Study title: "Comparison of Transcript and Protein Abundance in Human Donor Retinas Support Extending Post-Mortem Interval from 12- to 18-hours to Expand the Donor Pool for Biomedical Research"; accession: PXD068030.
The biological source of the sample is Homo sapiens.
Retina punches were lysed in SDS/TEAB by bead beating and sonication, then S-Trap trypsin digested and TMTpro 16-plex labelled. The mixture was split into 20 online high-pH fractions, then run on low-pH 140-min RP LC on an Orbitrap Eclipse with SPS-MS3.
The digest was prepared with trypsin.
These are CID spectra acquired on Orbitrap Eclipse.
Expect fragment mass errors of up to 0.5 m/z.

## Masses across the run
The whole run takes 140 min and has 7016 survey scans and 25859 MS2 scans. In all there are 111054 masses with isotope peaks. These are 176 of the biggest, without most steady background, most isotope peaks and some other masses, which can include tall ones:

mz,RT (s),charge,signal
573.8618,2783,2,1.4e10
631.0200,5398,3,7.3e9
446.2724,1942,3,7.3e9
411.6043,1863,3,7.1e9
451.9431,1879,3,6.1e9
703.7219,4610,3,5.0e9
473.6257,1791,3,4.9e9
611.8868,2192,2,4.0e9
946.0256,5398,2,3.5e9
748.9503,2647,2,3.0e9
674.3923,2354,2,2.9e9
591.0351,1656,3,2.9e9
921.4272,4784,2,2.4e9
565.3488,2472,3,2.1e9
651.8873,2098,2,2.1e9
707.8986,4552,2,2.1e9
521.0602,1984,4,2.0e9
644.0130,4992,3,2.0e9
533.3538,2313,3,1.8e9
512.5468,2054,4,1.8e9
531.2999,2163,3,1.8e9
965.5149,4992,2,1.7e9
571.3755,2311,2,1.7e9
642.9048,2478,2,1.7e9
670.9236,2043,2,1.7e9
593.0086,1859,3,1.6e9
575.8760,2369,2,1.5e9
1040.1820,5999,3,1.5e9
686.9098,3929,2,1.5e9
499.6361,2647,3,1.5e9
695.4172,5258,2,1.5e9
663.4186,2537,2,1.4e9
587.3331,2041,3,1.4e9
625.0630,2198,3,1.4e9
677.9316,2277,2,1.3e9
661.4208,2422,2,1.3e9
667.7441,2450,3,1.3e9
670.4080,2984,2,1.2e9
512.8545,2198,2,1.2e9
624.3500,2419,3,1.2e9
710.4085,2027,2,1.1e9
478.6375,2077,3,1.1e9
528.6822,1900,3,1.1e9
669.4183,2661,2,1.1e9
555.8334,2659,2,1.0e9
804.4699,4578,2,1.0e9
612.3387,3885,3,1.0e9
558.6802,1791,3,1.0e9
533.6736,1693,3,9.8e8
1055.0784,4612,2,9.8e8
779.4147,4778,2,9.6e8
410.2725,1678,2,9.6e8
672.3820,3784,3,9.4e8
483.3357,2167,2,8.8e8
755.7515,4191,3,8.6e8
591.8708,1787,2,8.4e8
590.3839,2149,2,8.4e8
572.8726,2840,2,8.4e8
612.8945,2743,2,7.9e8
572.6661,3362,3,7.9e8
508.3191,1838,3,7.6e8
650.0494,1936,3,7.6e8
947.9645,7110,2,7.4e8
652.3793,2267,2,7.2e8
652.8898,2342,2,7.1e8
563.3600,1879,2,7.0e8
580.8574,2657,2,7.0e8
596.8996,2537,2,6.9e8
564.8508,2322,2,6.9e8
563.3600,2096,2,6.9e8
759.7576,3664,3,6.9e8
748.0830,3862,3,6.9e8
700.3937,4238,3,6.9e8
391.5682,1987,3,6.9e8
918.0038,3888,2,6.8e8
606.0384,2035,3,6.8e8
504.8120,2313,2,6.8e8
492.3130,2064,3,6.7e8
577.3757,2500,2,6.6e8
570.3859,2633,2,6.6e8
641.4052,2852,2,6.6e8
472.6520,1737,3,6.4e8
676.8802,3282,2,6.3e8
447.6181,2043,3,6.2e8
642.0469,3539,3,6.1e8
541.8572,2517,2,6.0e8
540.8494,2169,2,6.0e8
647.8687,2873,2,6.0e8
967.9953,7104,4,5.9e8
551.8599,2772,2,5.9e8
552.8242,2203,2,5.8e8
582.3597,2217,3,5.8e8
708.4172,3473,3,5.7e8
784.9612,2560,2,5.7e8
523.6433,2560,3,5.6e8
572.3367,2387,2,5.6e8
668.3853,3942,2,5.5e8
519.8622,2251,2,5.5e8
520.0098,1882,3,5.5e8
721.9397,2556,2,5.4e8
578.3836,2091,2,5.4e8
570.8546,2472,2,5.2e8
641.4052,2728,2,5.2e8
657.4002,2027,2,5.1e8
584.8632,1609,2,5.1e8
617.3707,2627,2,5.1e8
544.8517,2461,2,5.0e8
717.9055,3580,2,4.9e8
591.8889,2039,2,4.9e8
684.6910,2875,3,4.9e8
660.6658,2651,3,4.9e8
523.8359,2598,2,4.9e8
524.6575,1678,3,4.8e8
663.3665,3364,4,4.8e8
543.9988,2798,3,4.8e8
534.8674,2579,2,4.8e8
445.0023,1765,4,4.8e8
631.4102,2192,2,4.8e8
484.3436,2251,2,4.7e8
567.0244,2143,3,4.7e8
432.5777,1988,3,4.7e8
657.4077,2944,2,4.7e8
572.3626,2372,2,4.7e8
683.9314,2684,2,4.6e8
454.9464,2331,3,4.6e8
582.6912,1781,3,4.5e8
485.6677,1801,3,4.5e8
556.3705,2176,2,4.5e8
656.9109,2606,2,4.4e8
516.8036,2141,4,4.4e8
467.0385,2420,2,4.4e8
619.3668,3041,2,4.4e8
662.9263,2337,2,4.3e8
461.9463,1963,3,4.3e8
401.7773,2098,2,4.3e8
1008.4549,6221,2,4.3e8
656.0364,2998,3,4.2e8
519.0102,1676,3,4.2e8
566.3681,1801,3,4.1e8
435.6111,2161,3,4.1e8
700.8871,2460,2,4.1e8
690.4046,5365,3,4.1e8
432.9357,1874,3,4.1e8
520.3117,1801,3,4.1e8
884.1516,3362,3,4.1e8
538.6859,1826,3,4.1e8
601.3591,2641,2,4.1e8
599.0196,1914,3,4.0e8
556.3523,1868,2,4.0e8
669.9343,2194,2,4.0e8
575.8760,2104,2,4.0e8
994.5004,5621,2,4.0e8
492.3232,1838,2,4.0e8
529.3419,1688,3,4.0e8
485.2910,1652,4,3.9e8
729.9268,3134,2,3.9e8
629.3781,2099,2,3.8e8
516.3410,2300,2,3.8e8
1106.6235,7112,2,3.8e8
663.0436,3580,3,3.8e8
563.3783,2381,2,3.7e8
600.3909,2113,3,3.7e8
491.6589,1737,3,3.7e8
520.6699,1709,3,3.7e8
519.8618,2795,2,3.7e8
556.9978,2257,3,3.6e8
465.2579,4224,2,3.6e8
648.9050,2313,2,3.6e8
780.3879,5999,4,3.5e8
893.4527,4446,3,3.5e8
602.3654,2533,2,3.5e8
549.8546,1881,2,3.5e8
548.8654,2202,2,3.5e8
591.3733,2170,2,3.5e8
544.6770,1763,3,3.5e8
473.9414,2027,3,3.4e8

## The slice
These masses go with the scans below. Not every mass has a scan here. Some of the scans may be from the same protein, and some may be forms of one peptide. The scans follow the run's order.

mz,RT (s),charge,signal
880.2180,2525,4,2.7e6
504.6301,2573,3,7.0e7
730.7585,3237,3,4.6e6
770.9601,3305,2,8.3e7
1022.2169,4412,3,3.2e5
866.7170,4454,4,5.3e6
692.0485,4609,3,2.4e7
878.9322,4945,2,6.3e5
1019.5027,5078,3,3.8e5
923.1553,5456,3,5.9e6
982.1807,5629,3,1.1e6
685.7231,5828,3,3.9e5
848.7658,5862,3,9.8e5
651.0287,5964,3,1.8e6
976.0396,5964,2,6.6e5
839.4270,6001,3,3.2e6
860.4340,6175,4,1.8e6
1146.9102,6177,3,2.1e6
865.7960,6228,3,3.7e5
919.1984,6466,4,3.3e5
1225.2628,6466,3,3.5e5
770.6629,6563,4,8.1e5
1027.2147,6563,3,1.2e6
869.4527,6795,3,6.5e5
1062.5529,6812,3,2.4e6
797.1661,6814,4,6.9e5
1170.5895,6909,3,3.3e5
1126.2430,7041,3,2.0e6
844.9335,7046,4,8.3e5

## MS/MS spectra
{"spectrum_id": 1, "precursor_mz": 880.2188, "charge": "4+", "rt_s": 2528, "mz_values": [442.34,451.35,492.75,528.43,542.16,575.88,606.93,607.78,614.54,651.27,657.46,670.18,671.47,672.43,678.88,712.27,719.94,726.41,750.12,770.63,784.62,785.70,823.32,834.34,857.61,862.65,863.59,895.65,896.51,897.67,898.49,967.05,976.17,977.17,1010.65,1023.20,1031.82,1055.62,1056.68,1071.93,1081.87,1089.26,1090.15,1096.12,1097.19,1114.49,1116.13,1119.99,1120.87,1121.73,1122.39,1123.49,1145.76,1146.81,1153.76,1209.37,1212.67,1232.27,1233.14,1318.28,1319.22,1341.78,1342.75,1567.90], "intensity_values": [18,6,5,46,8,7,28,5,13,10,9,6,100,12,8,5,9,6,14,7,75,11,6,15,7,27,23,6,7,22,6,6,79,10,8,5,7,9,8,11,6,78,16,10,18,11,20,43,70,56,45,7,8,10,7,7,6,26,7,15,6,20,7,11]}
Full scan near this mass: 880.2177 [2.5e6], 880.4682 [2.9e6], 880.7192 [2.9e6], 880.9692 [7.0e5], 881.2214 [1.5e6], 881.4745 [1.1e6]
Fragment annotation: 451.35 -> y1 +K[+304.2071], 442.34 -> y2^2 +K[+304.2071], 1055.62 -> y4 +GD, 528.43 -> y4^2, 614.54 -> y6^2 +GD, 678.88 -> y7^2 +E, 750.12 -> y9^2 +AA, 575.88 -> y11^3 +PE, 976.17 -> y13^2 +PE, 651.27 -> y13^3, 1089.26 -> y15^2 +PE, 492.75 -> b3^2 +[+304.2071]-K[+304.2071]SC[+57.0215], 1212.67 -> b5 +VE, 606.93 -> b5^2, 1341.78 -> b6 +E, 671.47 -> b6^2, 719.94 -> b7^2 +P, 1567.90 -> b8 +E, 784.62 -> b8^2, 897.67 -> b10^2 +PE, 1010.65 -> b12^2 +PE, 1081.87 -> b14^2 +AA, 1232.27 -> b17^2 +EGD, 1318.28 -> b19^2 +GD, 967.05 -> y13-18^2, 1342.75 -> b6 13C
Peptide: [+304.2071]-K[+304.2071]SC[+57.0215]VEEPEPEPEAAEGDGDK[+304.2071]K[+304.2071] [99%]
From: Hepatoma-derived growth factor (HDGF, P51858)

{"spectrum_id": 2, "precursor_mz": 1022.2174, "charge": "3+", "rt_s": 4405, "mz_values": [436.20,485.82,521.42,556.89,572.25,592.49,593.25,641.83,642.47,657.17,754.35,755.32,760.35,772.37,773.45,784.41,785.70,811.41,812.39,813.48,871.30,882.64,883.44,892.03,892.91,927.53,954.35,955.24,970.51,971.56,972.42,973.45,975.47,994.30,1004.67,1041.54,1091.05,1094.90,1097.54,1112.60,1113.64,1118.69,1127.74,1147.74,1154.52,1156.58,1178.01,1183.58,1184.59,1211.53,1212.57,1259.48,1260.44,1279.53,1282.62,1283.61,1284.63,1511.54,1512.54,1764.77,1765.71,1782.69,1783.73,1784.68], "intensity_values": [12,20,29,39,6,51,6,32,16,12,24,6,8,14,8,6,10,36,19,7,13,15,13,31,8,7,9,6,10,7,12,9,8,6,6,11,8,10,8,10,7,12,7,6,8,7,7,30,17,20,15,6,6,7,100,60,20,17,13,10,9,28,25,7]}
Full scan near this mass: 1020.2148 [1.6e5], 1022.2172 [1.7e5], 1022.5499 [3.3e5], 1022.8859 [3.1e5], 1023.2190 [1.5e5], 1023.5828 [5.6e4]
Fragment annotation: 657.17 -> y7, 754.35 -> y8 +P, 811.41 -> y9 +G, 1154.52 -> y14, 1211.53 -> y15 +G, 1511.54 -> y19, 1782.69 -> y22 +PSS, 892.03 -> y22^2, 772.37 -> b5, 871.30 -> b6 +V, 436.20 -> b6^2, 970.51 -> b7 +V, 485.82 -> b7^2, 1112.60 -> b9 +AA, 556.89 -> b9^2, 1183.58 -> b10 +A, 592.49 -> b10^2, 641.83 -> b11^2 +V, 927.53 -> b18^2, 1127.74 -> b24^2, 1764.77 -> y22-18, 975.47 -> b20-18^2, 1118.69 -> b24-18^2, 1041.54 -> b8 or b22^2, 1282.62 -> b11 or y31^2, 755.32 -> y8 13C, 773.45 -> b5 13C, 812.39 -> y9 13C, 971.56 -> b7 13C, 1113.64 -> b9 13C, 1184.59 -> b10 13C, 1212.57 -> y15 13C, 1512.54 -> y19 13C, 1765.71 -> y22-18 13C, 1783.73 -> y22 13C
Peptide: [+304.2071]-PVEAAVVAAAVPSSGSGVGGGGTAGPGTGGLPR [90%]
From: Mitochondrial import receptor subunit TOM70 (TOMM70, O94826)

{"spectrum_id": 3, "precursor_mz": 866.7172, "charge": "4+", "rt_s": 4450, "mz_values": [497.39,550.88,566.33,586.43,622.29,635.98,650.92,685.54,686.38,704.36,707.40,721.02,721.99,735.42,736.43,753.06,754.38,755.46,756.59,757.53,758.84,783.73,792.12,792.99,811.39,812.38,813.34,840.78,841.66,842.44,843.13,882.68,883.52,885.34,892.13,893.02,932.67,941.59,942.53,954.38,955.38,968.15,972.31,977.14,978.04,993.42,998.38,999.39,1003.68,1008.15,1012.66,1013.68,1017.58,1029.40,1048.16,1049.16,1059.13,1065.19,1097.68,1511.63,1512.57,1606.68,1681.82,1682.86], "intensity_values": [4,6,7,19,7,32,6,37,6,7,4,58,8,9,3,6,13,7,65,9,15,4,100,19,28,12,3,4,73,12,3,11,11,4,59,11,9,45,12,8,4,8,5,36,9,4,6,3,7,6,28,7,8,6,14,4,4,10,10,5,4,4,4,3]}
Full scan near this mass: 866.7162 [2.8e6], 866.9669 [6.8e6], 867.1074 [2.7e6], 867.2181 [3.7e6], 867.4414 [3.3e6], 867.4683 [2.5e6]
Relative to scan 2, the neutral mass is about 399.21 Da heavier. Shared peaks include scan 2's y8, y9 and y22^2. Moved by the same mass, divided by the ion's charge: scan 2's b6^2 to 635.98 (b10^2 here), b7^2 to 685.54 (b11^2 here), b10^2 to 792.12 (b14^2 here), b11^2 to 841.66 (b15^2 here).
Fragment annotation: 754.38 -> y8, 811.39 -> y9 +G, 892.13 -> y22^2, 941.59 -> y23^2 +V, 1048.16 -> y26^2 +AAA, 1065.19 -> y34^3, 704.36 -> b4, 550.88 -> b8^2, 586.43 -> b9^2 +A, 635.98 -> b10^2 +V, 685.54 -> b11^2 +V, 721.02 -> b12^2 +A, 792.12 -> b14^2 +AA, 1681.82 -> b15 +V, 841.66 -> b15^2, 932.67 -> y23-18^2, 1003.68 -> y25-18^2, 756.59 -> y19^2 or b13^2, 882.68 -> y10 or b6-18, 968.15 -> b18-18^2 or y24-18^2, 977.14 -> y24^2 or b18^2, 1012.66 -> y25^2 or b7-17, 1097.68 -> y13 or y27^2, 755.46 -> y8 13C, 812.38 -> y9 13C, 1682.86 -> b15 13C
Peptide: [+42.0106]-AASK[+304.2071]PVEAAVVAAAVPSSGSGVGGGGTAGPGTGGLPR [99%]
From: Mitochondrial import receptor subunit TOM70 (TOMM70, O94826)

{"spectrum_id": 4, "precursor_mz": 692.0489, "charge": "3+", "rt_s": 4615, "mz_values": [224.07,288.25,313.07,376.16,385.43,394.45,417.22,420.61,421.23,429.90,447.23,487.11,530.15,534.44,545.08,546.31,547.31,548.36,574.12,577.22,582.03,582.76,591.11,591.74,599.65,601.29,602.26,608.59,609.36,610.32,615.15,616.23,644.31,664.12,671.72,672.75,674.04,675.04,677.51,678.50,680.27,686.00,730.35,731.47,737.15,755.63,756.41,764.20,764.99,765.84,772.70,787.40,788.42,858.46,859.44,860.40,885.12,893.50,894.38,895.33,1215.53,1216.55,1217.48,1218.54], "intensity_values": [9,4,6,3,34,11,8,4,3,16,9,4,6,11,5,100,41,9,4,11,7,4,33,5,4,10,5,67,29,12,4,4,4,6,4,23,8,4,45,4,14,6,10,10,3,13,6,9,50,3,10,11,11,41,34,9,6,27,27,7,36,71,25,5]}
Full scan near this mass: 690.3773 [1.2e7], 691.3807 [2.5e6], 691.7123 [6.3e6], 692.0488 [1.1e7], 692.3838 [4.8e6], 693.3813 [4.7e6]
Fragment annotation: no ion series assigned
Peptide: no confident match

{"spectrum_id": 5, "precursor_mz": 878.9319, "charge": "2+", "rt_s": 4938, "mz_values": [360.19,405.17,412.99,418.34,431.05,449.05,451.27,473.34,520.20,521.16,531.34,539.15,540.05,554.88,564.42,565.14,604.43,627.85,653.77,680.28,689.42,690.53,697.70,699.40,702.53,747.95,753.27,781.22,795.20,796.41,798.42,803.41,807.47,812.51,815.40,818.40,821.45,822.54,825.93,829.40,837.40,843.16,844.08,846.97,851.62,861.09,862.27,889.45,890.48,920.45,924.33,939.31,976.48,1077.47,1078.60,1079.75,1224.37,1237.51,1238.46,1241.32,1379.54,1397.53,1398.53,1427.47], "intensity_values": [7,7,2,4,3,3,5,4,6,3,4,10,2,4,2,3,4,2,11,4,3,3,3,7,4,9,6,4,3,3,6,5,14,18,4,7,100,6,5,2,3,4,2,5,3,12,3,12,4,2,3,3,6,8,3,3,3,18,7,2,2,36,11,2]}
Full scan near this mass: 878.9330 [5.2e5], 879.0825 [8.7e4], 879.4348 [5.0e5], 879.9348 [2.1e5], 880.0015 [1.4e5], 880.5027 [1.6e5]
Fragment annotation: 360.19 -> y3 +PFP, 520.20 -> y4 +C[+57.0215], 680.28 -> y5 +C[+57.0215], 781.22 -> y6 +T, 939.31 -> y8 +AS, 418.34 -> b1 +[+304.2071]-L, 531.34 -> b2 +L, 689.42 -> b4 +GT, 818.40 -> b5 +E, 889.45 -> b6 +A, 976.48 -> b7 +S, 1077.47 -> b8 +T, 1237.51 -> b9 +C[+57.0215], 1397.53 -> b10 +C[+57.0215], 1379.54 -> b10-18, 521.16 -> y4 13C, 890.48 -> b6 13C, 1078.60 -> b8 13C, 1238.46 -> b9 13C, 1398.53 -> b10 13C
Peptide: [+304.2071]-LLGTEASTC[+57.0215]C[+57.0215]PFP [99%]
From: L-fucose kinase (FCSK, Q8N0W3)

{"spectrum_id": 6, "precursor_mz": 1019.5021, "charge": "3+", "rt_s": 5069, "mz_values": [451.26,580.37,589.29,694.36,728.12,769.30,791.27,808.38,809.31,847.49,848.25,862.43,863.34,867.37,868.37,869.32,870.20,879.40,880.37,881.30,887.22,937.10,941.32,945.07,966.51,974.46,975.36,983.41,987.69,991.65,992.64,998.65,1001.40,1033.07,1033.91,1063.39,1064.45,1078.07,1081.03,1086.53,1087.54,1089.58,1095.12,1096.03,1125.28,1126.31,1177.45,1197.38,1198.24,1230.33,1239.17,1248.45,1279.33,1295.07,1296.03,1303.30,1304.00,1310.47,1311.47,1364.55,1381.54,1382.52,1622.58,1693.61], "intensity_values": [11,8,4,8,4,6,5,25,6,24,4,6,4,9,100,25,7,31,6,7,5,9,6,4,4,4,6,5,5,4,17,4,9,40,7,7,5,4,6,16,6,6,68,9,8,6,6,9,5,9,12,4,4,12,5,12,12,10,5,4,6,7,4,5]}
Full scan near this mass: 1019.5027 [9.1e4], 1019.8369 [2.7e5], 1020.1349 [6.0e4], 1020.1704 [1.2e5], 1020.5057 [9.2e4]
Fragment annotation: 451.26 -> y1 +K[+304.2071], 580.37 -> y2 +E, 694.36 -> y3 +N, 808.38 -> y4 +N, 879.40 -> y5 +A, 992.64 -> y6 +L, 1177.45 -> y8 +NA, 589.29 -> y8^2, 1095.12 -> y17^2, 1295.07 -> y21^2, 769.30 -> b4, 868.37 -> b5 +V, 1248.45 -> b9, 1622.58 -> b12 +MEN, 1693.61 -> b13 +A, 847.49 -> b13^2, 1033.07 -> b16^2 +WNA, 1089.58 -> b17^2 +L, 1125.28 -> b18^2 +A, 1239.17 -> b20^2 +NN, 1304.00 -> b21^2 +E, 862.43 -> y5-17, 974.46 -> y6-18, 1086.53 -> y17-17^2 or y17-18^2, 809.31 -> y4 13C, 869.32 -> b5 13C, 880.37 -> y5 13C
Peptide: [+304.2071]-YGDEVPGPEMENAWNALANNEK[+304.2071] [99%]
From: Protein furry homolog (FRY, Q5TBA9)

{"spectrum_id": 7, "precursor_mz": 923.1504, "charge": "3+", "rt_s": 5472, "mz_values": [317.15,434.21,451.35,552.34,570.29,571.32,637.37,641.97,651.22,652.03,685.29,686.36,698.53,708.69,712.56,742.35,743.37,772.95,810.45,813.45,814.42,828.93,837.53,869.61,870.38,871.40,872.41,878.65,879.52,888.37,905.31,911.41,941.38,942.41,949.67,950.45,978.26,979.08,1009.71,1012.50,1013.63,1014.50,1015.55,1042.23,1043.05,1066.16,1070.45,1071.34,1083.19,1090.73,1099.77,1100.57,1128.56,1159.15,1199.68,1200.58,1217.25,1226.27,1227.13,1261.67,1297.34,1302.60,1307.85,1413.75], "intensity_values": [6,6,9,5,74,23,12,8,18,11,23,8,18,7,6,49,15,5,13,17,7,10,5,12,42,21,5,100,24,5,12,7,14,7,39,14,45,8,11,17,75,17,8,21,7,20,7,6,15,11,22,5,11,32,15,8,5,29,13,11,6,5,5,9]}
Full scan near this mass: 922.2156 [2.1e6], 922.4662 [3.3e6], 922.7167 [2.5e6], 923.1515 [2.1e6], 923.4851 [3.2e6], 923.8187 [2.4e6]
Fragment annotation: 317.15 -> y3 +AAR, 570.29 -> y6 +PGV, 685.29 -> y7 +D, 742.35 -> y8 +G, 813.45 -> y9 +A, 870.38 -> y10 +G, 941.38 -> y11 +A, 1012.50 -> y12 +A, 434.21 -> b1 +[+304.2071]-E, 651.22 -> b3 +GC[+57.0215], 1128.56 -> b8, 1199.68 -> b9 +A, 1413.75 -> b11 +TL, 828.93 -> b13^2 +DQ, 878.65 -> b14^2 +V, 949.67 -> b16^2 +AA, 978.26 -> b17^2 +G, 1013.63 -> b18^2 +A, 1042.23 -> b19^2 +G, 1099.77 -> b20^2 +D, 1226.27 -> b23^2 +PGV, 1261.67 -> b24^2 +A, 1297.34 -> b25^2 +A, 552.34 -> y6-18, 869.61 -> b14-18^2, 1090.73 -> b20-18^2, 1217.25 -> b23-18^2, 571.32 -> y6 13C, 686.36 -> y7 13C, 743.37 -> y8 13C, 814.42 -> y9 13C, 871.40 -> y10 13C, 942.41 -> y11 13C, 1200.58 -> b9 13C
Peptide: [+304.2071]-EGC[+57.0215]PGPLLATLDQVAAGAGDPGVAAR [99%]
From: L-fucose kinase (FCSK, Q8N0W3)

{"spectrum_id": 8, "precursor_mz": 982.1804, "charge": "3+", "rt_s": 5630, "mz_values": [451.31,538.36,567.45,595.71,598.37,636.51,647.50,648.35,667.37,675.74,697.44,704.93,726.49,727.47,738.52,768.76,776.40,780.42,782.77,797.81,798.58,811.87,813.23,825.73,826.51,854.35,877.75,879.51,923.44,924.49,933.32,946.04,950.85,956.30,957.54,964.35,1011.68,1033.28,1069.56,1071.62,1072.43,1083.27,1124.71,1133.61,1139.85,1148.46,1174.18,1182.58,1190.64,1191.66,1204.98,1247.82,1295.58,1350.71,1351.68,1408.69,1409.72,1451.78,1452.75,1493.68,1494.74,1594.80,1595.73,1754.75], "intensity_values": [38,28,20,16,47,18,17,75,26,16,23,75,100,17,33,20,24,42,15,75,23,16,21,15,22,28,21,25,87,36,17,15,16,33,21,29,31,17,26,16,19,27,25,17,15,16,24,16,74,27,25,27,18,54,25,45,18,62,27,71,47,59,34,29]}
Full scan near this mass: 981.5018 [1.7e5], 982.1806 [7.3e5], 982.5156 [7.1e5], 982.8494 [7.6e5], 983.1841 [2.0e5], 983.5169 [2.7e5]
Fragment annotation: 451.31 -> y1 +K[+304.2071], 598.37 -> y2 +F, 697.44 -> y3 +V, 826.51 -> y4 +E, 1069.56 -> y6 +DQ, 1451.78 -> y10, 726.49 -> y10^2, 782.77 -> y11^2 +L, 1011.68 -> y15^2, 776.40 -> b4, 923.44 -> b5 +F, 1133.61 -> b7 +PL, 567.45 -> b7^2, 1493.68 -> b10 +C[+57.0215]SL, 1124.71 -> b17^2, 1174.18 -> b18^2 +V, 1247.82 -> b19^2 +F, 738.52 -> b10-18^2, 647.50 -> b3 or b8^2, 924.49 -> b5 13C, 1452.75 -> y10 13C, 1494.74 -> b10 13C
Peptide: [+304.2071]-DINEFPLC[+57.0215]SLPEGVDQEVFK[+304.2071] [99%]
From: DNA polymerase iota (POLI, Q9UNA4)

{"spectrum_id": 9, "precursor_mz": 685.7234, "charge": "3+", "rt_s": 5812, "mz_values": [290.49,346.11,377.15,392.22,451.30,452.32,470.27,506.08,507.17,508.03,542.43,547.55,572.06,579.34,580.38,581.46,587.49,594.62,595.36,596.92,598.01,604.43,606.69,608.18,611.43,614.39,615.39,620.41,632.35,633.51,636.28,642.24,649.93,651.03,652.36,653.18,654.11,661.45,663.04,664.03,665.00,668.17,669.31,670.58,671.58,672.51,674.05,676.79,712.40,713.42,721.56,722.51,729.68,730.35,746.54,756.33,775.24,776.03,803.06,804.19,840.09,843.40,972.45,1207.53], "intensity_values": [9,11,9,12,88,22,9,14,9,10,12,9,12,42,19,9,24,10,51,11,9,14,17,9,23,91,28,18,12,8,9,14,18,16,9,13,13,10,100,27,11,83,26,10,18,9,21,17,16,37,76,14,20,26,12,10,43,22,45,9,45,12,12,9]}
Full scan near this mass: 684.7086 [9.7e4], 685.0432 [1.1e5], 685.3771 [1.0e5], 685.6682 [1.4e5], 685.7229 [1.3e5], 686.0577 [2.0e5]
Fragment annotation: 451.30 -> y1 +K[+304.2071], 614.39 -> y2 +Y, 713.42 -> y3 +V, 542.43 -> y7^2, 730.35 -> b7, 843.40 -> b8 +L, 972.45 -> b9 +E, 572.06 -> b11^2 +GL, 721.56 -> b14^2 +TVV, 803.06 -> b15^2 +Y, 663.04 -> b13-18^2 or y9^2, 712.40 -> b7-18 or b14-18^2, 452.32 -> y1 13C, 615.39 -> y2 13C
Peptide: TDSEIALLEGLTVVYK[+304.2071] [90%]
From: Coatomer subunit zeta-1 (COPZ1, P61923)

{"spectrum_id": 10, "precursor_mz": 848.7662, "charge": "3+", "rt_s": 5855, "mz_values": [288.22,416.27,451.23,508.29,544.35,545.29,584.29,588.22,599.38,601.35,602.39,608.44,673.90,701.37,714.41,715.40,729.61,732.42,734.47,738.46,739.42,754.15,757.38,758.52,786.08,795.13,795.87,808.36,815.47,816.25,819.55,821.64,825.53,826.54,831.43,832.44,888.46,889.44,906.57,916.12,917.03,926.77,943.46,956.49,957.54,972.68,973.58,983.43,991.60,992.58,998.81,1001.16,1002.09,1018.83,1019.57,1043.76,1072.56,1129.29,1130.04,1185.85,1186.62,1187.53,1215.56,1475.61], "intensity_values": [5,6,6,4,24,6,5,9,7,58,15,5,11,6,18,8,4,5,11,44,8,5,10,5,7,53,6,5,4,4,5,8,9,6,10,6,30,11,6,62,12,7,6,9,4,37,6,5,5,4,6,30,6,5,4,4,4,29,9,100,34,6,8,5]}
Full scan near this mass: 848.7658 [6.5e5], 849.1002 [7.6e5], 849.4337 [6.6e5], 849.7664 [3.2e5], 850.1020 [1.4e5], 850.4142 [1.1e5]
Fragment annotation: 288.22 -> y2 +IR, 416.27 -> y3 +Q, 544.35 -> y4 +Q, 601.35 -> y5 +G, 714.41 -> y6 +L, 956.49 -> y8 +IE, 757.38 -> b4, 888.46 -> b5 +M, 1215.56 -> b8 +PTE, 673.90 -> b9^2 +M, 1475.61 -> b10 +E, 738.46 -> b10^2, 795.13 -> b11^2 +L, 916.12 -> b13^2 +IE, 972.68 -> b14^2 +L, 1001.16 -> b15^2 +G, 1129.29 -> b17^2 +QQ, 1185.85 -> b18^2 +I, 584.29 -> y5-17, 825.53 -> y7-18, 545.29 -> y4 13C, 602.39 -> y5 13C, 715.40 -> y6 13C, 758.52 -> b4 13C, 889.44 -> b5 13C, 957.54 -> y8 13C
Peptide: [+304.2071]-TMGYMPTEMELIELGQQIR [99%]
From: Calcium-binding protein 5 (CABP5, Q9NP86)

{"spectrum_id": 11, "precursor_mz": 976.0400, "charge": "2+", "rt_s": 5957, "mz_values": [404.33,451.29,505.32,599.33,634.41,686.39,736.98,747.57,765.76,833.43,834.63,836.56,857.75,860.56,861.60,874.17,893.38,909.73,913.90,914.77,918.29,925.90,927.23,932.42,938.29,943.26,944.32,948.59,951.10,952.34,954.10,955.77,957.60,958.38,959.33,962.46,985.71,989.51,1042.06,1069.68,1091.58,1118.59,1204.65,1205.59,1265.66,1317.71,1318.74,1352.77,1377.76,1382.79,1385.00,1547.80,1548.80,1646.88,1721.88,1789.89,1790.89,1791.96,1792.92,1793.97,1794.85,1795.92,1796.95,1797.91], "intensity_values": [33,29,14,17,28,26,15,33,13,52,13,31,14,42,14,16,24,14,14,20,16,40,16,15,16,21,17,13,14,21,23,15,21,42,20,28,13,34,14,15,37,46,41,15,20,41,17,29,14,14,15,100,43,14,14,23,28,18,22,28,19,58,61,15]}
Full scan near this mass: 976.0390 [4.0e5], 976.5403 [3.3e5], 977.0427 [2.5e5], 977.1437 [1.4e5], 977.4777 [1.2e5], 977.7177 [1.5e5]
Fragment annotation: 599.33 -> y5, 686.39 -> y6 +S, 833.43 -> y7 +F, 962.46 -> y8 +E, 1091.58 -> y9 +E, 1204.65 -> y10 +L, 1317.71 -> y11 +L, 1547.80 -> y13 +TE, 404.33 -> b1 +[+304.2071]-V, 505.32 -> b2 +T, 634.41 -> b3 +E, 747.57 -> b4 +L, 860.56 -> b5 +L, 989.51 -> b6 +E, 1118.59 -> b7 +E, 1265.66 -> b8 +F, 1352.77 -> b9 +S, 861.60 -> b5 13C, 1205.59 -> y10 13C, 1318.74 -> y11 13C
Peptide: [+304.2071]-VTELLEEFSPVVER [99%]
From: DNA polymerase iota (POLI, Q9UNA4)

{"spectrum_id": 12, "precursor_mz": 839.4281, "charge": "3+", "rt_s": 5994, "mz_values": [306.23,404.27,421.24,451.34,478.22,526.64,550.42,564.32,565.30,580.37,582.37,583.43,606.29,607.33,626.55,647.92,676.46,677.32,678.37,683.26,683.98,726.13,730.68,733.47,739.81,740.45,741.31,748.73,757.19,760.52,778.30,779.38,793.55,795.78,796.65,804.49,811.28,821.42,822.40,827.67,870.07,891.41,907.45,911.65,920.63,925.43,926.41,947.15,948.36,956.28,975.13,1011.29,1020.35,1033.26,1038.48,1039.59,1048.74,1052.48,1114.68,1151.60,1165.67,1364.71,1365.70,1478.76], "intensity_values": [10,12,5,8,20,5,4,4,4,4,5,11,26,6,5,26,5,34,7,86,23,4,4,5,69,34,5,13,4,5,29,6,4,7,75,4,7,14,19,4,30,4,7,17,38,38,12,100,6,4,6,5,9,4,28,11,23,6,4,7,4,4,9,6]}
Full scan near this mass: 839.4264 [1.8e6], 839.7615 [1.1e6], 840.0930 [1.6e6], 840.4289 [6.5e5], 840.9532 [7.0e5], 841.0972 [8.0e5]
Fragment annotation: 306.23 -> y2 +MR, 421.24 -> y3 +D, 478.22 -> y4 +G, 606.29 -> y5 +Q, 677.32 -> y6 +A, 778.30 -> y7 +T, 925.43 -> y8 +F, 1038.48 -> y9 +I, 1151.60 -> y10 +I, 676.46 -> y12^2 +EA, 404.27 -> b1 +[+304.2071]-V, 1052.48 -> b7, 1165.67 -> b8 +L, 583.43 -> b8^2, 647.92 -> b9^2 +E, 1365.70 -> b10 +A, 683.26 -> b10^2, 1478.76 -> b11 +I, 739.81 -> b11^2, 796.65 -> b12^2 +I, 870.07 -> b13^2 +F, 920.63 -> b14^2 +T, 1020.35 -> b16^2 +AQ, 1048.74 -> b17^2 +G, 907.45 -> y8-18, 911.65 -> b14-18^2, 947.15 -> b15-18^2, 607.33 -> y5 13C, 678.37 -> y6 13C, 779.38 -> y7 13C, 926.41 -> y8 13C, 1039.59 -> y9 13C
Peptide: [+304.2071]-VPYTDDGLEAIIFTAQGDMR [99%]
From: Replication factor C subunit 2 (RFC2, P35250)

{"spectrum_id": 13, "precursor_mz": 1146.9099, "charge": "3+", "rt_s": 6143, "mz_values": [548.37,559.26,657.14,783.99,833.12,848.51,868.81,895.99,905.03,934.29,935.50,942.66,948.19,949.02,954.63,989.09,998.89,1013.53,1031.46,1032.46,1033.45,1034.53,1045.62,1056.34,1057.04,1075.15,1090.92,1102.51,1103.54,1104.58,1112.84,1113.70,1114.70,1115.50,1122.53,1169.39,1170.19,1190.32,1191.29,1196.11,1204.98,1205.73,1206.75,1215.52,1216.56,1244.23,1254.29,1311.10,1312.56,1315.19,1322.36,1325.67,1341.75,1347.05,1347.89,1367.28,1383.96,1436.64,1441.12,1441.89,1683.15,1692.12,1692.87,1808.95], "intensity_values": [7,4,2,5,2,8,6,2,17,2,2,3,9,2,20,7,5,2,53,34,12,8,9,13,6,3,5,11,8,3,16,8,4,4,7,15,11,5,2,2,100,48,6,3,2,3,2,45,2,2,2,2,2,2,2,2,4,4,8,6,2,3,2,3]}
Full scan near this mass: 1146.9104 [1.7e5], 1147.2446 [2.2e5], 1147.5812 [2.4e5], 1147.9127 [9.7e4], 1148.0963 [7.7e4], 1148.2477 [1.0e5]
Fragment annotation: 559.26 -> y5, 934.29 -> y8 +PYD, 1031.46 -> y9 +P, 1102.51 -> y10 +A, 1215.52 -> y11 +L, 833.12 -> b13^2, 868.81 -> b14^2 +A, 998.89 -> b16^2 +FL, 1056.34 -> b17^2 +D, 1112.84 -> b18^2 +I, 1169.39 -> b19^2 +L, 1204.98 -> b20^2 +A, 1013.53 -> y9-18, 1122.53 -> b7-18, 1244.23 -> b21-18^2, 1032.46 -> y9 13C, 1103.54 -> y10 13C, 1216.56 -> y11 13C
Peptide: [+304.2071]-DNLHQIDAVEGPAAFLDILAPPYDPDDGR [90%]
From: 2-aminoethanethiol dioxygenase (ADO, Q96SZ5)

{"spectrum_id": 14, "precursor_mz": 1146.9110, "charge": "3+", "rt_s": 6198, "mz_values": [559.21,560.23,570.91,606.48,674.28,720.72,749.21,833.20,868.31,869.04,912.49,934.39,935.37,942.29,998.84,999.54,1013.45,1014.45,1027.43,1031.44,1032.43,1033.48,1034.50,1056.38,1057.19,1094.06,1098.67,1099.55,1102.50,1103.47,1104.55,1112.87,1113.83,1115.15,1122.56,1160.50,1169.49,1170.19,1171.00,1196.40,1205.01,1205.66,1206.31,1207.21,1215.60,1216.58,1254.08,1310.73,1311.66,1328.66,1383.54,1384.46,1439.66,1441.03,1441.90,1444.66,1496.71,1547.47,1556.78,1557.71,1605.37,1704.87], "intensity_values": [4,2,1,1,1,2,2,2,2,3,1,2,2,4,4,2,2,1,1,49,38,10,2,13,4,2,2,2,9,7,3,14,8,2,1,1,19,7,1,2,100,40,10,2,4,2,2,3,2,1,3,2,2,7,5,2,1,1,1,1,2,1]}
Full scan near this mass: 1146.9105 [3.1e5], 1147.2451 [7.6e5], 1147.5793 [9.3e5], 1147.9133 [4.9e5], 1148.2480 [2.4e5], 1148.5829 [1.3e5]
Same precursor as scan 13. Shared peaks include that scan's b16^2, b18^2, b19^2, b20^2, y5, y9, y10 and y11.
Fragment annotation: 559.21 -> y5, 1031.44 -> y9, 1102.50 -> y10 +A, 1215.60 -> y11 +L, 1556.78 -> y14 +LDI, 1310.73 -> b9, 1439.66 -> b10 +E, 942.29 -> b15^2, 998.84 -> b16^2 +L, 1112.87 -> b18^2 +DI, 1169.49 -> b19^2 +L, 1205.01 -> b20^2 +A, 1383.54 -> b23^2 +PPY, 1441.03 -> b24^2 +D, 560.23 -> y5 13C, 1032.43 -> y9 13C, 1103.47 -> y10 13C, 1216.58 -> y11 13C, 1311.66 -> b9 13C, 1557.71 -> y14 13C
Peptide: [+304.2071]-DNLHQIDAVEGPAAFLDILAPPYDPDDGR [99%]
From: 2-aminoethanethiol dioxygenase (ADO, Q96SZ5)

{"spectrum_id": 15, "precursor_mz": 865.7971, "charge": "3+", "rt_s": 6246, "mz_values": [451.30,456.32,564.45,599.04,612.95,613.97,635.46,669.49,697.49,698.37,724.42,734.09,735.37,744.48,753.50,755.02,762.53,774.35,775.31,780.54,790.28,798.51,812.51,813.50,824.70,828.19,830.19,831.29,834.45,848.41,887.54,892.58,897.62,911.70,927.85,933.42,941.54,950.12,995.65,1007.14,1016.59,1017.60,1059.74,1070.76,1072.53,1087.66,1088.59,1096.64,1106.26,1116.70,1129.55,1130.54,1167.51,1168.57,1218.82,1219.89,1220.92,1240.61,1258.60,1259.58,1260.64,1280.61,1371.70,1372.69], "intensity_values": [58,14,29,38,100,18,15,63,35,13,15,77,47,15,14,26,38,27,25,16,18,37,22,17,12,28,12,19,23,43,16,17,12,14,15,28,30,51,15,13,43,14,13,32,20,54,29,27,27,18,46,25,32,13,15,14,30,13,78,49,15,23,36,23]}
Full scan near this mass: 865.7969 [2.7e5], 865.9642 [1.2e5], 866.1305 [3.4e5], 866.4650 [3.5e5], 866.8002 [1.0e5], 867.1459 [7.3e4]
Fragment annotation: 456.32 -> y4, 697.49 -> y6 +LQ, 812.51 -> y7 +D, 941.54 -> y8 +E, 1072.53 -> y9 +M, 1129.55 -> y10 +G, 1258.60 -> y11 +E, 1371.70 -> y12 +I, 755.02 -> y13^2 +H, 790.28 -> y14^2 +A, 911.70 -> y16^2 +IE, 1096.64 -> y19^2 +LQE, 774.35 -> b4, 887.54 -> b5 +I, 1016.59 -> b6 +E, 1087.66 -> b7 +A, 612.95 -> b8^2 +H, 669.49 -> b9^2 +I, 734.09 -> b10^2 +E, 762.53 -> b11^2 +G, 828.19 -> b12^2 +M, 892.58 -> b13^2 +E, 950.12 -> b14^2 +D, 1070.76 -> b16^2 +LQ, 1106.26 -> b17^2 +A, 1240.61 -> y11-18, 753.50 -> b11-18^2, 698.37 -> y6 13C, 1017.60 -> b6 13C, 1088.59 -> b7 13C, 1130.54 -> y10 13C, 1259.58 -> y11 13C, 1372.69 -> y12 13C
Peptide: [+304.2071]-VLQEIEAHIEGMEDLQAPLR [99%]
From: Rho guanine nucleotide exchange factor 17 (ARHGEF17, Q96PE2)

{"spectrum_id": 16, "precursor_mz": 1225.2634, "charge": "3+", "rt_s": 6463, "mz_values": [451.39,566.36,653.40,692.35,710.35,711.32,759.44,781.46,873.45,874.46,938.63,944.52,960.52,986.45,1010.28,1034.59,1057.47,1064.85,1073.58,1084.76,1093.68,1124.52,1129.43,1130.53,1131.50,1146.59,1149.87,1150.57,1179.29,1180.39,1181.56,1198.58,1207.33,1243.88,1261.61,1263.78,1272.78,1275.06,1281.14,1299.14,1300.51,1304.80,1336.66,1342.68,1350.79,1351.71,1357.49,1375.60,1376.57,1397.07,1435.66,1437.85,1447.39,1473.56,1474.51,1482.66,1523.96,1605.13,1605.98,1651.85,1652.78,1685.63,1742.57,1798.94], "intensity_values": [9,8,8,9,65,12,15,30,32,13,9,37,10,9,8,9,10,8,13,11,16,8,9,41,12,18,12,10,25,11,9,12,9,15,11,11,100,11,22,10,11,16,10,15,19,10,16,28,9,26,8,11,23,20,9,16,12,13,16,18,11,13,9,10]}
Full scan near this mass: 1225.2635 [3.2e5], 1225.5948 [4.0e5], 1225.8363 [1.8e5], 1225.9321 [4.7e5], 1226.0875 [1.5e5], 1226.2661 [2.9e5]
Fragment annotation: 451.39 -> y1 +K[+304.2071], 566.36 -> y2 +D, 653.40 -> y3 +S, 710.35 -> y4 +G, 781.46 -> y5 +A, 944.52 -> y6 +Y, 1073.58 -> y7 +E, 1130.53 -> y8 +G, 1261.61 -> y9 +M, 1375.60 -> y10 +N, 938.63 -> y14^2, 1357.49 -> y22^2, 759.44 -> b4, 873.45 -> b5 +N, 960.52 -> b6 +S, 1146.59 -> b8 +GE, 1350.79 -> b10 +GF, 1651.85 -> b13 +SDV, 1798.94 -> b14 +F, 1093.68 -> b17^2 +EEE, 1207.33 -> b19^2 +IN, 1272.78 -> b20^2 +M, 1447.39 -> b23^2 +GEY, 1482.66 -> b24^2 +A, 692.35 -> y4-18, 711.32 -> y4 13C, 874.46 -> b5 13C, 1131.50 -> y8 13C, 1351.71 -> b10 13C, 1376.57 -> y10 13C, 1652.78 -> b13 13C
Peptide: [+304.2071]-LDLLNSGEGFSDVFEEEINMGEYAGSDK[+304.2071] [99%]
From: DENN domain-containing protein 1A (DENND1A, Q8TEH3)

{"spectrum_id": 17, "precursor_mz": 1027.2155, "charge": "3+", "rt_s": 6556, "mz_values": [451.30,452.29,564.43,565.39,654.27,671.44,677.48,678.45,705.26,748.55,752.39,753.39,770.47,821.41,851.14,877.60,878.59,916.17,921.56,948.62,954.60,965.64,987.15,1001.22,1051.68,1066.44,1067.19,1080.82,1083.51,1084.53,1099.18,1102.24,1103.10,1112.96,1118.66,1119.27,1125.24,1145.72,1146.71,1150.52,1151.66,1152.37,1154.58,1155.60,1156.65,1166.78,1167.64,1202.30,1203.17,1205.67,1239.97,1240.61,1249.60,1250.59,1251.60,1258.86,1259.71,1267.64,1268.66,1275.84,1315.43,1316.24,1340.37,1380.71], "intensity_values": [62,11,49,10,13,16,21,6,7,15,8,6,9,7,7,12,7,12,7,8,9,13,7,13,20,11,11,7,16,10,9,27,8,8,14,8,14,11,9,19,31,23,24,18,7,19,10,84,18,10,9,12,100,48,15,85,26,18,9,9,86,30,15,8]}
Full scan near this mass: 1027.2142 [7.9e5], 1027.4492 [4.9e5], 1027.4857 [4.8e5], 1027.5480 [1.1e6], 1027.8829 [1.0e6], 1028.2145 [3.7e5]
Fragment annotation: 451.30 -> y1 +K[+304.2071], 564.43 -> y2 +I, 677.48 -> y3 +L, 748.55 -> y4 +A, 877.60 -> y5 +E, 948.62 -> y6 +A, 1150.52 -> b8, 1001.22 -> b18^2, 1066.44 -> b19^2 +M, 1102.24 -> b20^2 +A, 1166.78 -> b21^2 +E, 1202.30 -> b22^2 +A, 1258.86 -> b23^2 +L, 1315.43 -> b24^2 +I, 916.17 -> y16^2 or b16^2, 965.64 -> b17^2 or y17^2, 1249.60 -> b9 or y9, 452.29 -> y1 13C, 565.39 -> y2 13C, 678.45 -> y3 13C, 878.59 -> y5 13C
Peptide: [+304.2071]-N[+0.9840]AIDDGC[+57.0215]VVPGAGAVEVAMAEALIK[+304.2071] [85%]
From: T-complex protein 1 subunit zeta (CCT6A, P40227)

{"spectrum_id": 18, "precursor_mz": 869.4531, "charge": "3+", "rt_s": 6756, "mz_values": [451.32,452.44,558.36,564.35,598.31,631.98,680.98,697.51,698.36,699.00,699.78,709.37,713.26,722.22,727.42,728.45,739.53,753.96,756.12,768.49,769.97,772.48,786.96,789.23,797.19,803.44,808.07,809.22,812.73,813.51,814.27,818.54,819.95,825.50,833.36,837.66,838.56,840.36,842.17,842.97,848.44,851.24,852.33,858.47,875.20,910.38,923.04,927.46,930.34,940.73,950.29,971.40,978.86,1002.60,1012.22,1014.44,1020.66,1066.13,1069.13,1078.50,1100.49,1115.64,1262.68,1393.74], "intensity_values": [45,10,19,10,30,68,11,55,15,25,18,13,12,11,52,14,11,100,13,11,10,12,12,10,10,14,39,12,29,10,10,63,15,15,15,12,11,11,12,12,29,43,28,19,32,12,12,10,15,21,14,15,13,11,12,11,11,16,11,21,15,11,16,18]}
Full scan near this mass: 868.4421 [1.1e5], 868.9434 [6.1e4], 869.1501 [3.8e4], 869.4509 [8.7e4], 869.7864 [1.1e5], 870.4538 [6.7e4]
Fragment annotation: 451.32 -> y1 +K[+304.2071], 598.31 -> y2 +M[+15.9949], 727.42 -> y3 +E, 858.47 -> y4 +M, 971.40 -> y5 +I, 1100.49 -> y6 +E, 1002.60 -> b6, 1115.64 -> b7 +L, 1262.68 -> b8 +F, 631.98 -> b8^2, 1393.74 -> b9 +M, 697.51 -> b9^2, 753.96 -> b10^2 +I, 818.54 -> b11^2 +E, 875.20 -> b12^2 +I, 940.73 -> b13^2 +M, 709.37 -> y3-18, 452.44 -> y1 13C, 728.45 -> y3 13C
Peptide: [+304.2071]-QDEPIDLFMIEIMEM[+15.9949]K[+304.2071] [99%]
From: T-complex protein 1 subunit zeta (CCT6A, P40227)

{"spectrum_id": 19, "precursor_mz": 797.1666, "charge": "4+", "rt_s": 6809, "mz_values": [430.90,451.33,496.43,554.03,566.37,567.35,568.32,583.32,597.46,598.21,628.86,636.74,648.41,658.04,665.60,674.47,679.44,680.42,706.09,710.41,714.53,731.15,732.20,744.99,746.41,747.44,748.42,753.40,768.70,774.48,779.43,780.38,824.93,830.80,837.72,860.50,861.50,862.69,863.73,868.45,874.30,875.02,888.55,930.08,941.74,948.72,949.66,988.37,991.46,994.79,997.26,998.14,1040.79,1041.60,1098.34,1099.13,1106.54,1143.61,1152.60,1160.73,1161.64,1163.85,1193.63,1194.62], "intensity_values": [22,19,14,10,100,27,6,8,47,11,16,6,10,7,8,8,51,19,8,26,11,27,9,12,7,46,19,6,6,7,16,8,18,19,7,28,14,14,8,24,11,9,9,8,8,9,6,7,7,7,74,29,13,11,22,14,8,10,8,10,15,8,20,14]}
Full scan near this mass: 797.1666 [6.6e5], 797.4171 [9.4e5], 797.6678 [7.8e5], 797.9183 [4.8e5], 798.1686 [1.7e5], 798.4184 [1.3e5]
Fragment annotation: 451.33 -> y1 +K[+304.2071], 566.37 -> y2 +D, 679.44 -> y3 +I, 706.09 -> y9^2, 948.72 -> y14^2, 997.26 -> y15^2 +P, 1040.79 -> y16^2 +S, 1098.34 -> y17^2 +D, 1163.85 -> y18^2 +M, 648.41 -> b3 +[+304.2071]-DDL, 747.44 -> b4 +V, 860.50 -> b5 +L, 991.46 -> b6 +M, 1106.54 -> b7 +D, 1193.63 -> b8 +S, 597.46 -> b8^2, 731.15 -> b11^2 +PGI, 888.55 -> b14^2 +DVT, 779.43 -> b12-18^2, 930.08 -> b15-18^2, 567.35 -> y2 13C, 680.42 -> y3 13C, 748.42 -> b4 13C, 861.50 -> b5 13C, 1194.62 -> b8 13C
Peptide: [+304.2071]-DDLVLMDSPGIDVTTELDSWIDK[+304.2071] [99%]
From: Mitofusin-2 (MFN2, O95140)

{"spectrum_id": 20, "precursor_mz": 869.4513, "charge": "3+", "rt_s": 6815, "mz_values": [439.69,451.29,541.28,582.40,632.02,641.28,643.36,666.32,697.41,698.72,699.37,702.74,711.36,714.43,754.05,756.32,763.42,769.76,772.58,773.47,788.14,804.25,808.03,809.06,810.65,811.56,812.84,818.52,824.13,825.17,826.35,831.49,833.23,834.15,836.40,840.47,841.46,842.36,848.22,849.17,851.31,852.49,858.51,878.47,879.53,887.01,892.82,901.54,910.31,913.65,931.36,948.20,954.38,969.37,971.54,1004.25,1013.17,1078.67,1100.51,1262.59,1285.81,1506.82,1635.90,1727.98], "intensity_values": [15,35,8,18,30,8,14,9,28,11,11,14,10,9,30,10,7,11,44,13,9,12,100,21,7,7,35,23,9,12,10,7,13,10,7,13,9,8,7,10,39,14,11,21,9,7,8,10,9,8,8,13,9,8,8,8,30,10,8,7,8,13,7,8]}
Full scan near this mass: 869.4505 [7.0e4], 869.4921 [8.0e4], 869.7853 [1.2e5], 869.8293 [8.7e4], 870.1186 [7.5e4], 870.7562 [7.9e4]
The same precursor as scan 18. A modification may sit on another residue here, which would move the fragments between the two sites. The peaks in common include scan 18's b8^2, b9^2, b10^2, b11^2, y1, y4, y5 and y6.
Fragment annotation: 451.29 -> y1 +K[+304.2071], 582.40 -> y2 +M, 711.36 -> y3 +E, 858.51 -> y4 +M[+15.9949], 971.54 -> y5 +I, 1100.51 -> y6 +E, 1262.59 -> b8, 632.02 -> b8^2, 697.41 -> b9^2 +M, 1506.82 -> b10 +I, 754.05 -> b10^2, 1635.90 -> b11 +E, 818.52 -> b11^2, 1013.17 -> b14^2 +IM[+15.9949]E, 840.47 -> y4-18, 756.32 -> b4-18, 1004.25 -> b14-18^2, 1078.67 -> b15^2 or y15-18^2, 841.46 -> y4-18 13C
Peptide: [+304.2071]-QDEPIDLFMIEIM[+15.9949]EMK[+304.2071] [99%]
From: T-complex protein 1 subunit zeta (CCT6A, P40227)

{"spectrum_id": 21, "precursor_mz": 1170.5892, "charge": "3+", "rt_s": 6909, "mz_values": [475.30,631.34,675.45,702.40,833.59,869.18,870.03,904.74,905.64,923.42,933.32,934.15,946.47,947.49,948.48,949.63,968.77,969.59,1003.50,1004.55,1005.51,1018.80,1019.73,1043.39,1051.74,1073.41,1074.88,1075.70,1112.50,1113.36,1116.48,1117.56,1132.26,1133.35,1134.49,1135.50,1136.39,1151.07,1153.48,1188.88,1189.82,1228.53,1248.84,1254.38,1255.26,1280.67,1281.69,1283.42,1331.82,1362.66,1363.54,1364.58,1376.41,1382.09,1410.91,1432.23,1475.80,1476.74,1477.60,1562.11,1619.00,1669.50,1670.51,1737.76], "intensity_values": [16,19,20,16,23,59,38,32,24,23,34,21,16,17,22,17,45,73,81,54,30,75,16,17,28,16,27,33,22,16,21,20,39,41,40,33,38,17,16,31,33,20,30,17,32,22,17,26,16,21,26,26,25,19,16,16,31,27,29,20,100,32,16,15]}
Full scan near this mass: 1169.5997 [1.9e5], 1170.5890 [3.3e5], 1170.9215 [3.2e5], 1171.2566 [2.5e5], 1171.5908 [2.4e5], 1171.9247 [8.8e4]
Fragment annotation: 631.34 -> y5, 702.40 -> y6 +A, 946.47 -> y8 +DE, 1003.50 -> y9 +G, 1134.49 -> y10 +M, 1362.66 -> y12 +DL, 1475.80 -> y13 +L, 923.42 -> y18^2, 475.30 -> b2 +[+304.2071]-GL, 675.45 -> b4 +SI, 948.48 -> b7 +SGE, 1280.67 -> b11, 833.59 -> b14^2 +EQQ, 904.74 -> b16^2 +AA, 933.32 -> b17^2 +G, 968.77 -> b18^2 +A, 1074.88 -> b20^2 +VL, 1132.26 -> b21^2 +D, 1254.38 -> b23^2 +LM, 1116.48 -> y10-18, 1188.88 -> b22^2 or y22^2, 1004.55 -> y9 13C, 1135.50 -> y10 13C, 1476.74 -> y13 13C
Peptide: [+304.2071]-GLSISGEGGAFEQQAAGAVLDLMGDEAQNLTR [90%]
From: ATP-dependent RNA helicase DDX54 (DDX54, Q8TDD1)

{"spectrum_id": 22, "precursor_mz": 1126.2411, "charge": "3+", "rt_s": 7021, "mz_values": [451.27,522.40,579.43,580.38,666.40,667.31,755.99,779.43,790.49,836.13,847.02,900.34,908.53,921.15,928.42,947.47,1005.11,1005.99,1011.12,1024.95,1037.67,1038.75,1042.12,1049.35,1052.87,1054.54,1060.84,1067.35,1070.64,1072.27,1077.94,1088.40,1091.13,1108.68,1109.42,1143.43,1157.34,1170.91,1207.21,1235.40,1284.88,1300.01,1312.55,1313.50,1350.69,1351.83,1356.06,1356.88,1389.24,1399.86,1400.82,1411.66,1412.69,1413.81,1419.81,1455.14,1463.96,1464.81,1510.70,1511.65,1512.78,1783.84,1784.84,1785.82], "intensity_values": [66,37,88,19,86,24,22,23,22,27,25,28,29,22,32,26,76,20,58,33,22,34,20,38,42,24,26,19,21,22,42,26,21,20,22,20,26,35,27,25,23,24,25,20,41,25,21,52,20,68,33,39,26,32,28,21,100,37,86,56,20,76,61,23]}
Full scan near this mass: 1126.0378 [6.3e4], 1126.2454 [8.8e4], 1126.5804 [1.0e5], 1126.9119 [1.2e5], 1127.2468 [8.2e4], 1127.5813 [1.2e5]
Fragment annotation: 451.27 -> y1 +K[+304.2071], 522.40 -> y2 +A, 579.43 -> y3 +G, 666.40 -> y4 +S, 779.43 -> y5 +L, 908.53 -> y6 +E, 1037.67 -> y7 +E, 1350.69 -> y10 +AEL, 1054.54 -> b6, 1312.55 -> b8 +EE, 1411.66 -> b9 +V, 1510.70 -> b10 +V, 755.99 -> b10^2, 1783.84 -> b12 +C[+57.0215]I, 921.15 -> b13^2 +G, 1049.35 -> b16^2 +SVA, 1170.91 -> b18^2 +EL, 1300.01 -> b20^2 +EE, 1356.06 -> b21^2 +L, 1399.86 -> b22^2 +S, 1463.96 -> b24^2 +GA, 1005.11 -> b15-18^2, 1235.40 -> b19^2 or y20^2, 580.38 -> y3 13C, 667.31 -> y4 13C, 1313.50 -> b8 13C, 1351.83 -> y10 13C, 1412.69 -> b9 13C, 1511.65 -> b10 13C, 1784.84 -> b12 13C
Peptide: [+304.2071]-WVSDDFEEVVC[+57.0215]IGSVAELEELSGAK[+304.2071] [99%]
From: Isoleucine--tRNA ligase, cytoplasmic (IARS1, P41252)

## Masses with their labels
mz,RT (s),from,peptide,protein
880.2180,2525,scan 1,[+304.2071]-K[+304.2071]SC[+57.0215]VEEPEPEPEAAEGDGDK[+304.2071]K[+304.2071],HDGF
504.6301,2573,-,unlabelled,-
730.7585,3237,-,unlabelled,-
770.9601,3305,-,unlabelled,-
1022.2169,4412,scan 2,[+304.2071]-PVEAAVVAAAVPSSGSGVGGGGTAGPGTGGLPR,TOMM70
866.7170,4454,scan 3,[+42.0106]-AASK[+304.2071]PVEAAVVAAAVPSSGSGVGGGGTAGPGTGGLPR,TOMM70
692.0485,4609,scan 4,unlabelled,-
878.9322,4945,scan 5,[+304.2071]-LLGTEASTC[+57.0215]C[+57.0215]PFP,FCSK
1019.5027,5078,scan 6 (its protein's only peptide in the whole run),[+304.2071]-YGDEVPGPEMENAWNALANNEK[+304.2071],FRY (rests on one peptide)
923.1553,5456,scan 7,[+304.2071]-EGC[+57.0215]PGPLLATLDQVAAGAGDPGVAAR,FCSK
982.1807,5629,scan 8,[+304.2071]-DINEFPLC[+57.0215]SLPEGVDQEVFK[+304.2071],POLI
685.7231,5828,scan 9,TDSEIALLEGLTVVYK[+304.2071],COPZ1
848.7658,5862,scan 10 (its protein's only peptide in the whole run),[+304.2071]-TMGYMPTEMELIELGQQIR,CABP5 (rests on one peptide)
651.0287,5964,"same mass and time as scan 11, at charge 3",[+304.2071]-VTELLEEFSPVVER,POLI
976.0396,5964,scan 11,[+304.2071]-VTELLEEFSPVVER,POLI
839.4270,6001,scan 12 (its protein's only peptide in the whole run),[+304.2071]-VPYTDDGLEAIIFTAQGDMR,RFC2 (rests on one peptide)
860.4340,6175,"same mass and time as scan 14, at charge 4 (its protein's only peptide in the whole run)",[+304.2071]-DNLHQIDAVEGPAAFLDILAPPYDPDDGR,ADO (rests on one peptide)
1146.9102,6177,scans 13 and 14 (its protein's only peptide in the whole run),[+304.2071]-DNLHQIDAVEGPAAFLDILAPPYDPDDGR,ADO (rests on one peptide)
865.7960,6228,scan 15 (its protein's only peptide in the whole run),[+304.2071]-VLQEIEAHIEGMEDLQAPLR,ARHGEF17 (rests on one peptide)
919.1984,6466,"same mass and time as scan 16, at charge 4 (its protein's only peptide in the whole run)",[+304.2071]-LDLLNSGEGFSDVFEEEINMGEYAGSDK[+304.2071],DENND1A (rests on one peptide)
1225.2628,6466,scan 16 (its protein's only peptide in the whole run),[+304.2071]-LDLLNSGEGFSDVFEEEINMGEYAGSDK[+304.2071],DENND1A (rests on one peptide)
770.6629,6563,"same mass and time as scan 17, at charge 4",[+304.2071]-N[+0.9840]AIDDGC[+57.0215]VVPGAGAVEVAMAEALIK[+304.2071],CCT6A
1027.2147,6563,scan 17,[+304.2071]-N[+0.9840]AIDDGC[+57.0215]VVPGAGAVEVAMAEALIK[+304.2071],CCT6A
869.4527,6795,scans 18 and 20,[+304.2071]-QDEPIDLFMIEIMEM[+15.9949]K[+304.2071],CCT6A
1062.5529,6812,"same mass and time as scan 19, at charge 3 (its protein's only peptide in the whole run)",[+304.2071]-DDLVLMDSPGIDVTTELDSWIDK[+304.2071],MFN2 (rests on one peptide)
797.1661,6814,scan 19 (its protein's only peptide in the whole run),[+304.2071]-DDLVLMDSPGIDVTTELDSWIDK[+304.2071],MFN2 (rests on one peptide)
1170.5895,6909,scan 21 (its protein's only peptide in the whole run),[+304.2071]-GLSISGEGGAFEQQAAGAVLDLMGDEAQNLTR,DDX54 (rests on one peptide)
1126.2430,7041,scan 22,[+304.2071]-WVSDDFEEVVC[+57.0215]IGSVAELEELSGAK[+304.2071],IARS1
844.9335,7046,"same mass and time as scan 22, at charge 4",[+304.2071]-WVSDDFEEVVC[+57.0215]IGSVAELEELSGAK[+304.2071],IARS1

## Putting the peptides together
- Scans 2 and 3: 2 peptides of Mitochondrial import receptor subunit TOM70 (TOMM70, O94826). These scans cover residues 2-38 of its 608 residues.
- Scans 5 and 7: 2 peptides of L-fucose kinase (FCSK, Q8N0W3). These scans cover residues 580-605 and 1072-1084 of its 1084 residues.
- Scans 8 and 11: 2 peptides of DNA polymerase iota (POLI, Q9UNA4). These scans cover residues 134-147 and 514-533 of its 740 residues.
- Scans 17, 18 and 20: 2 peptides of T-complex protein 1 subunit zeta (CCT6A, P40227). These scans cover residues 182-197 and 400-424 of its 531 residues.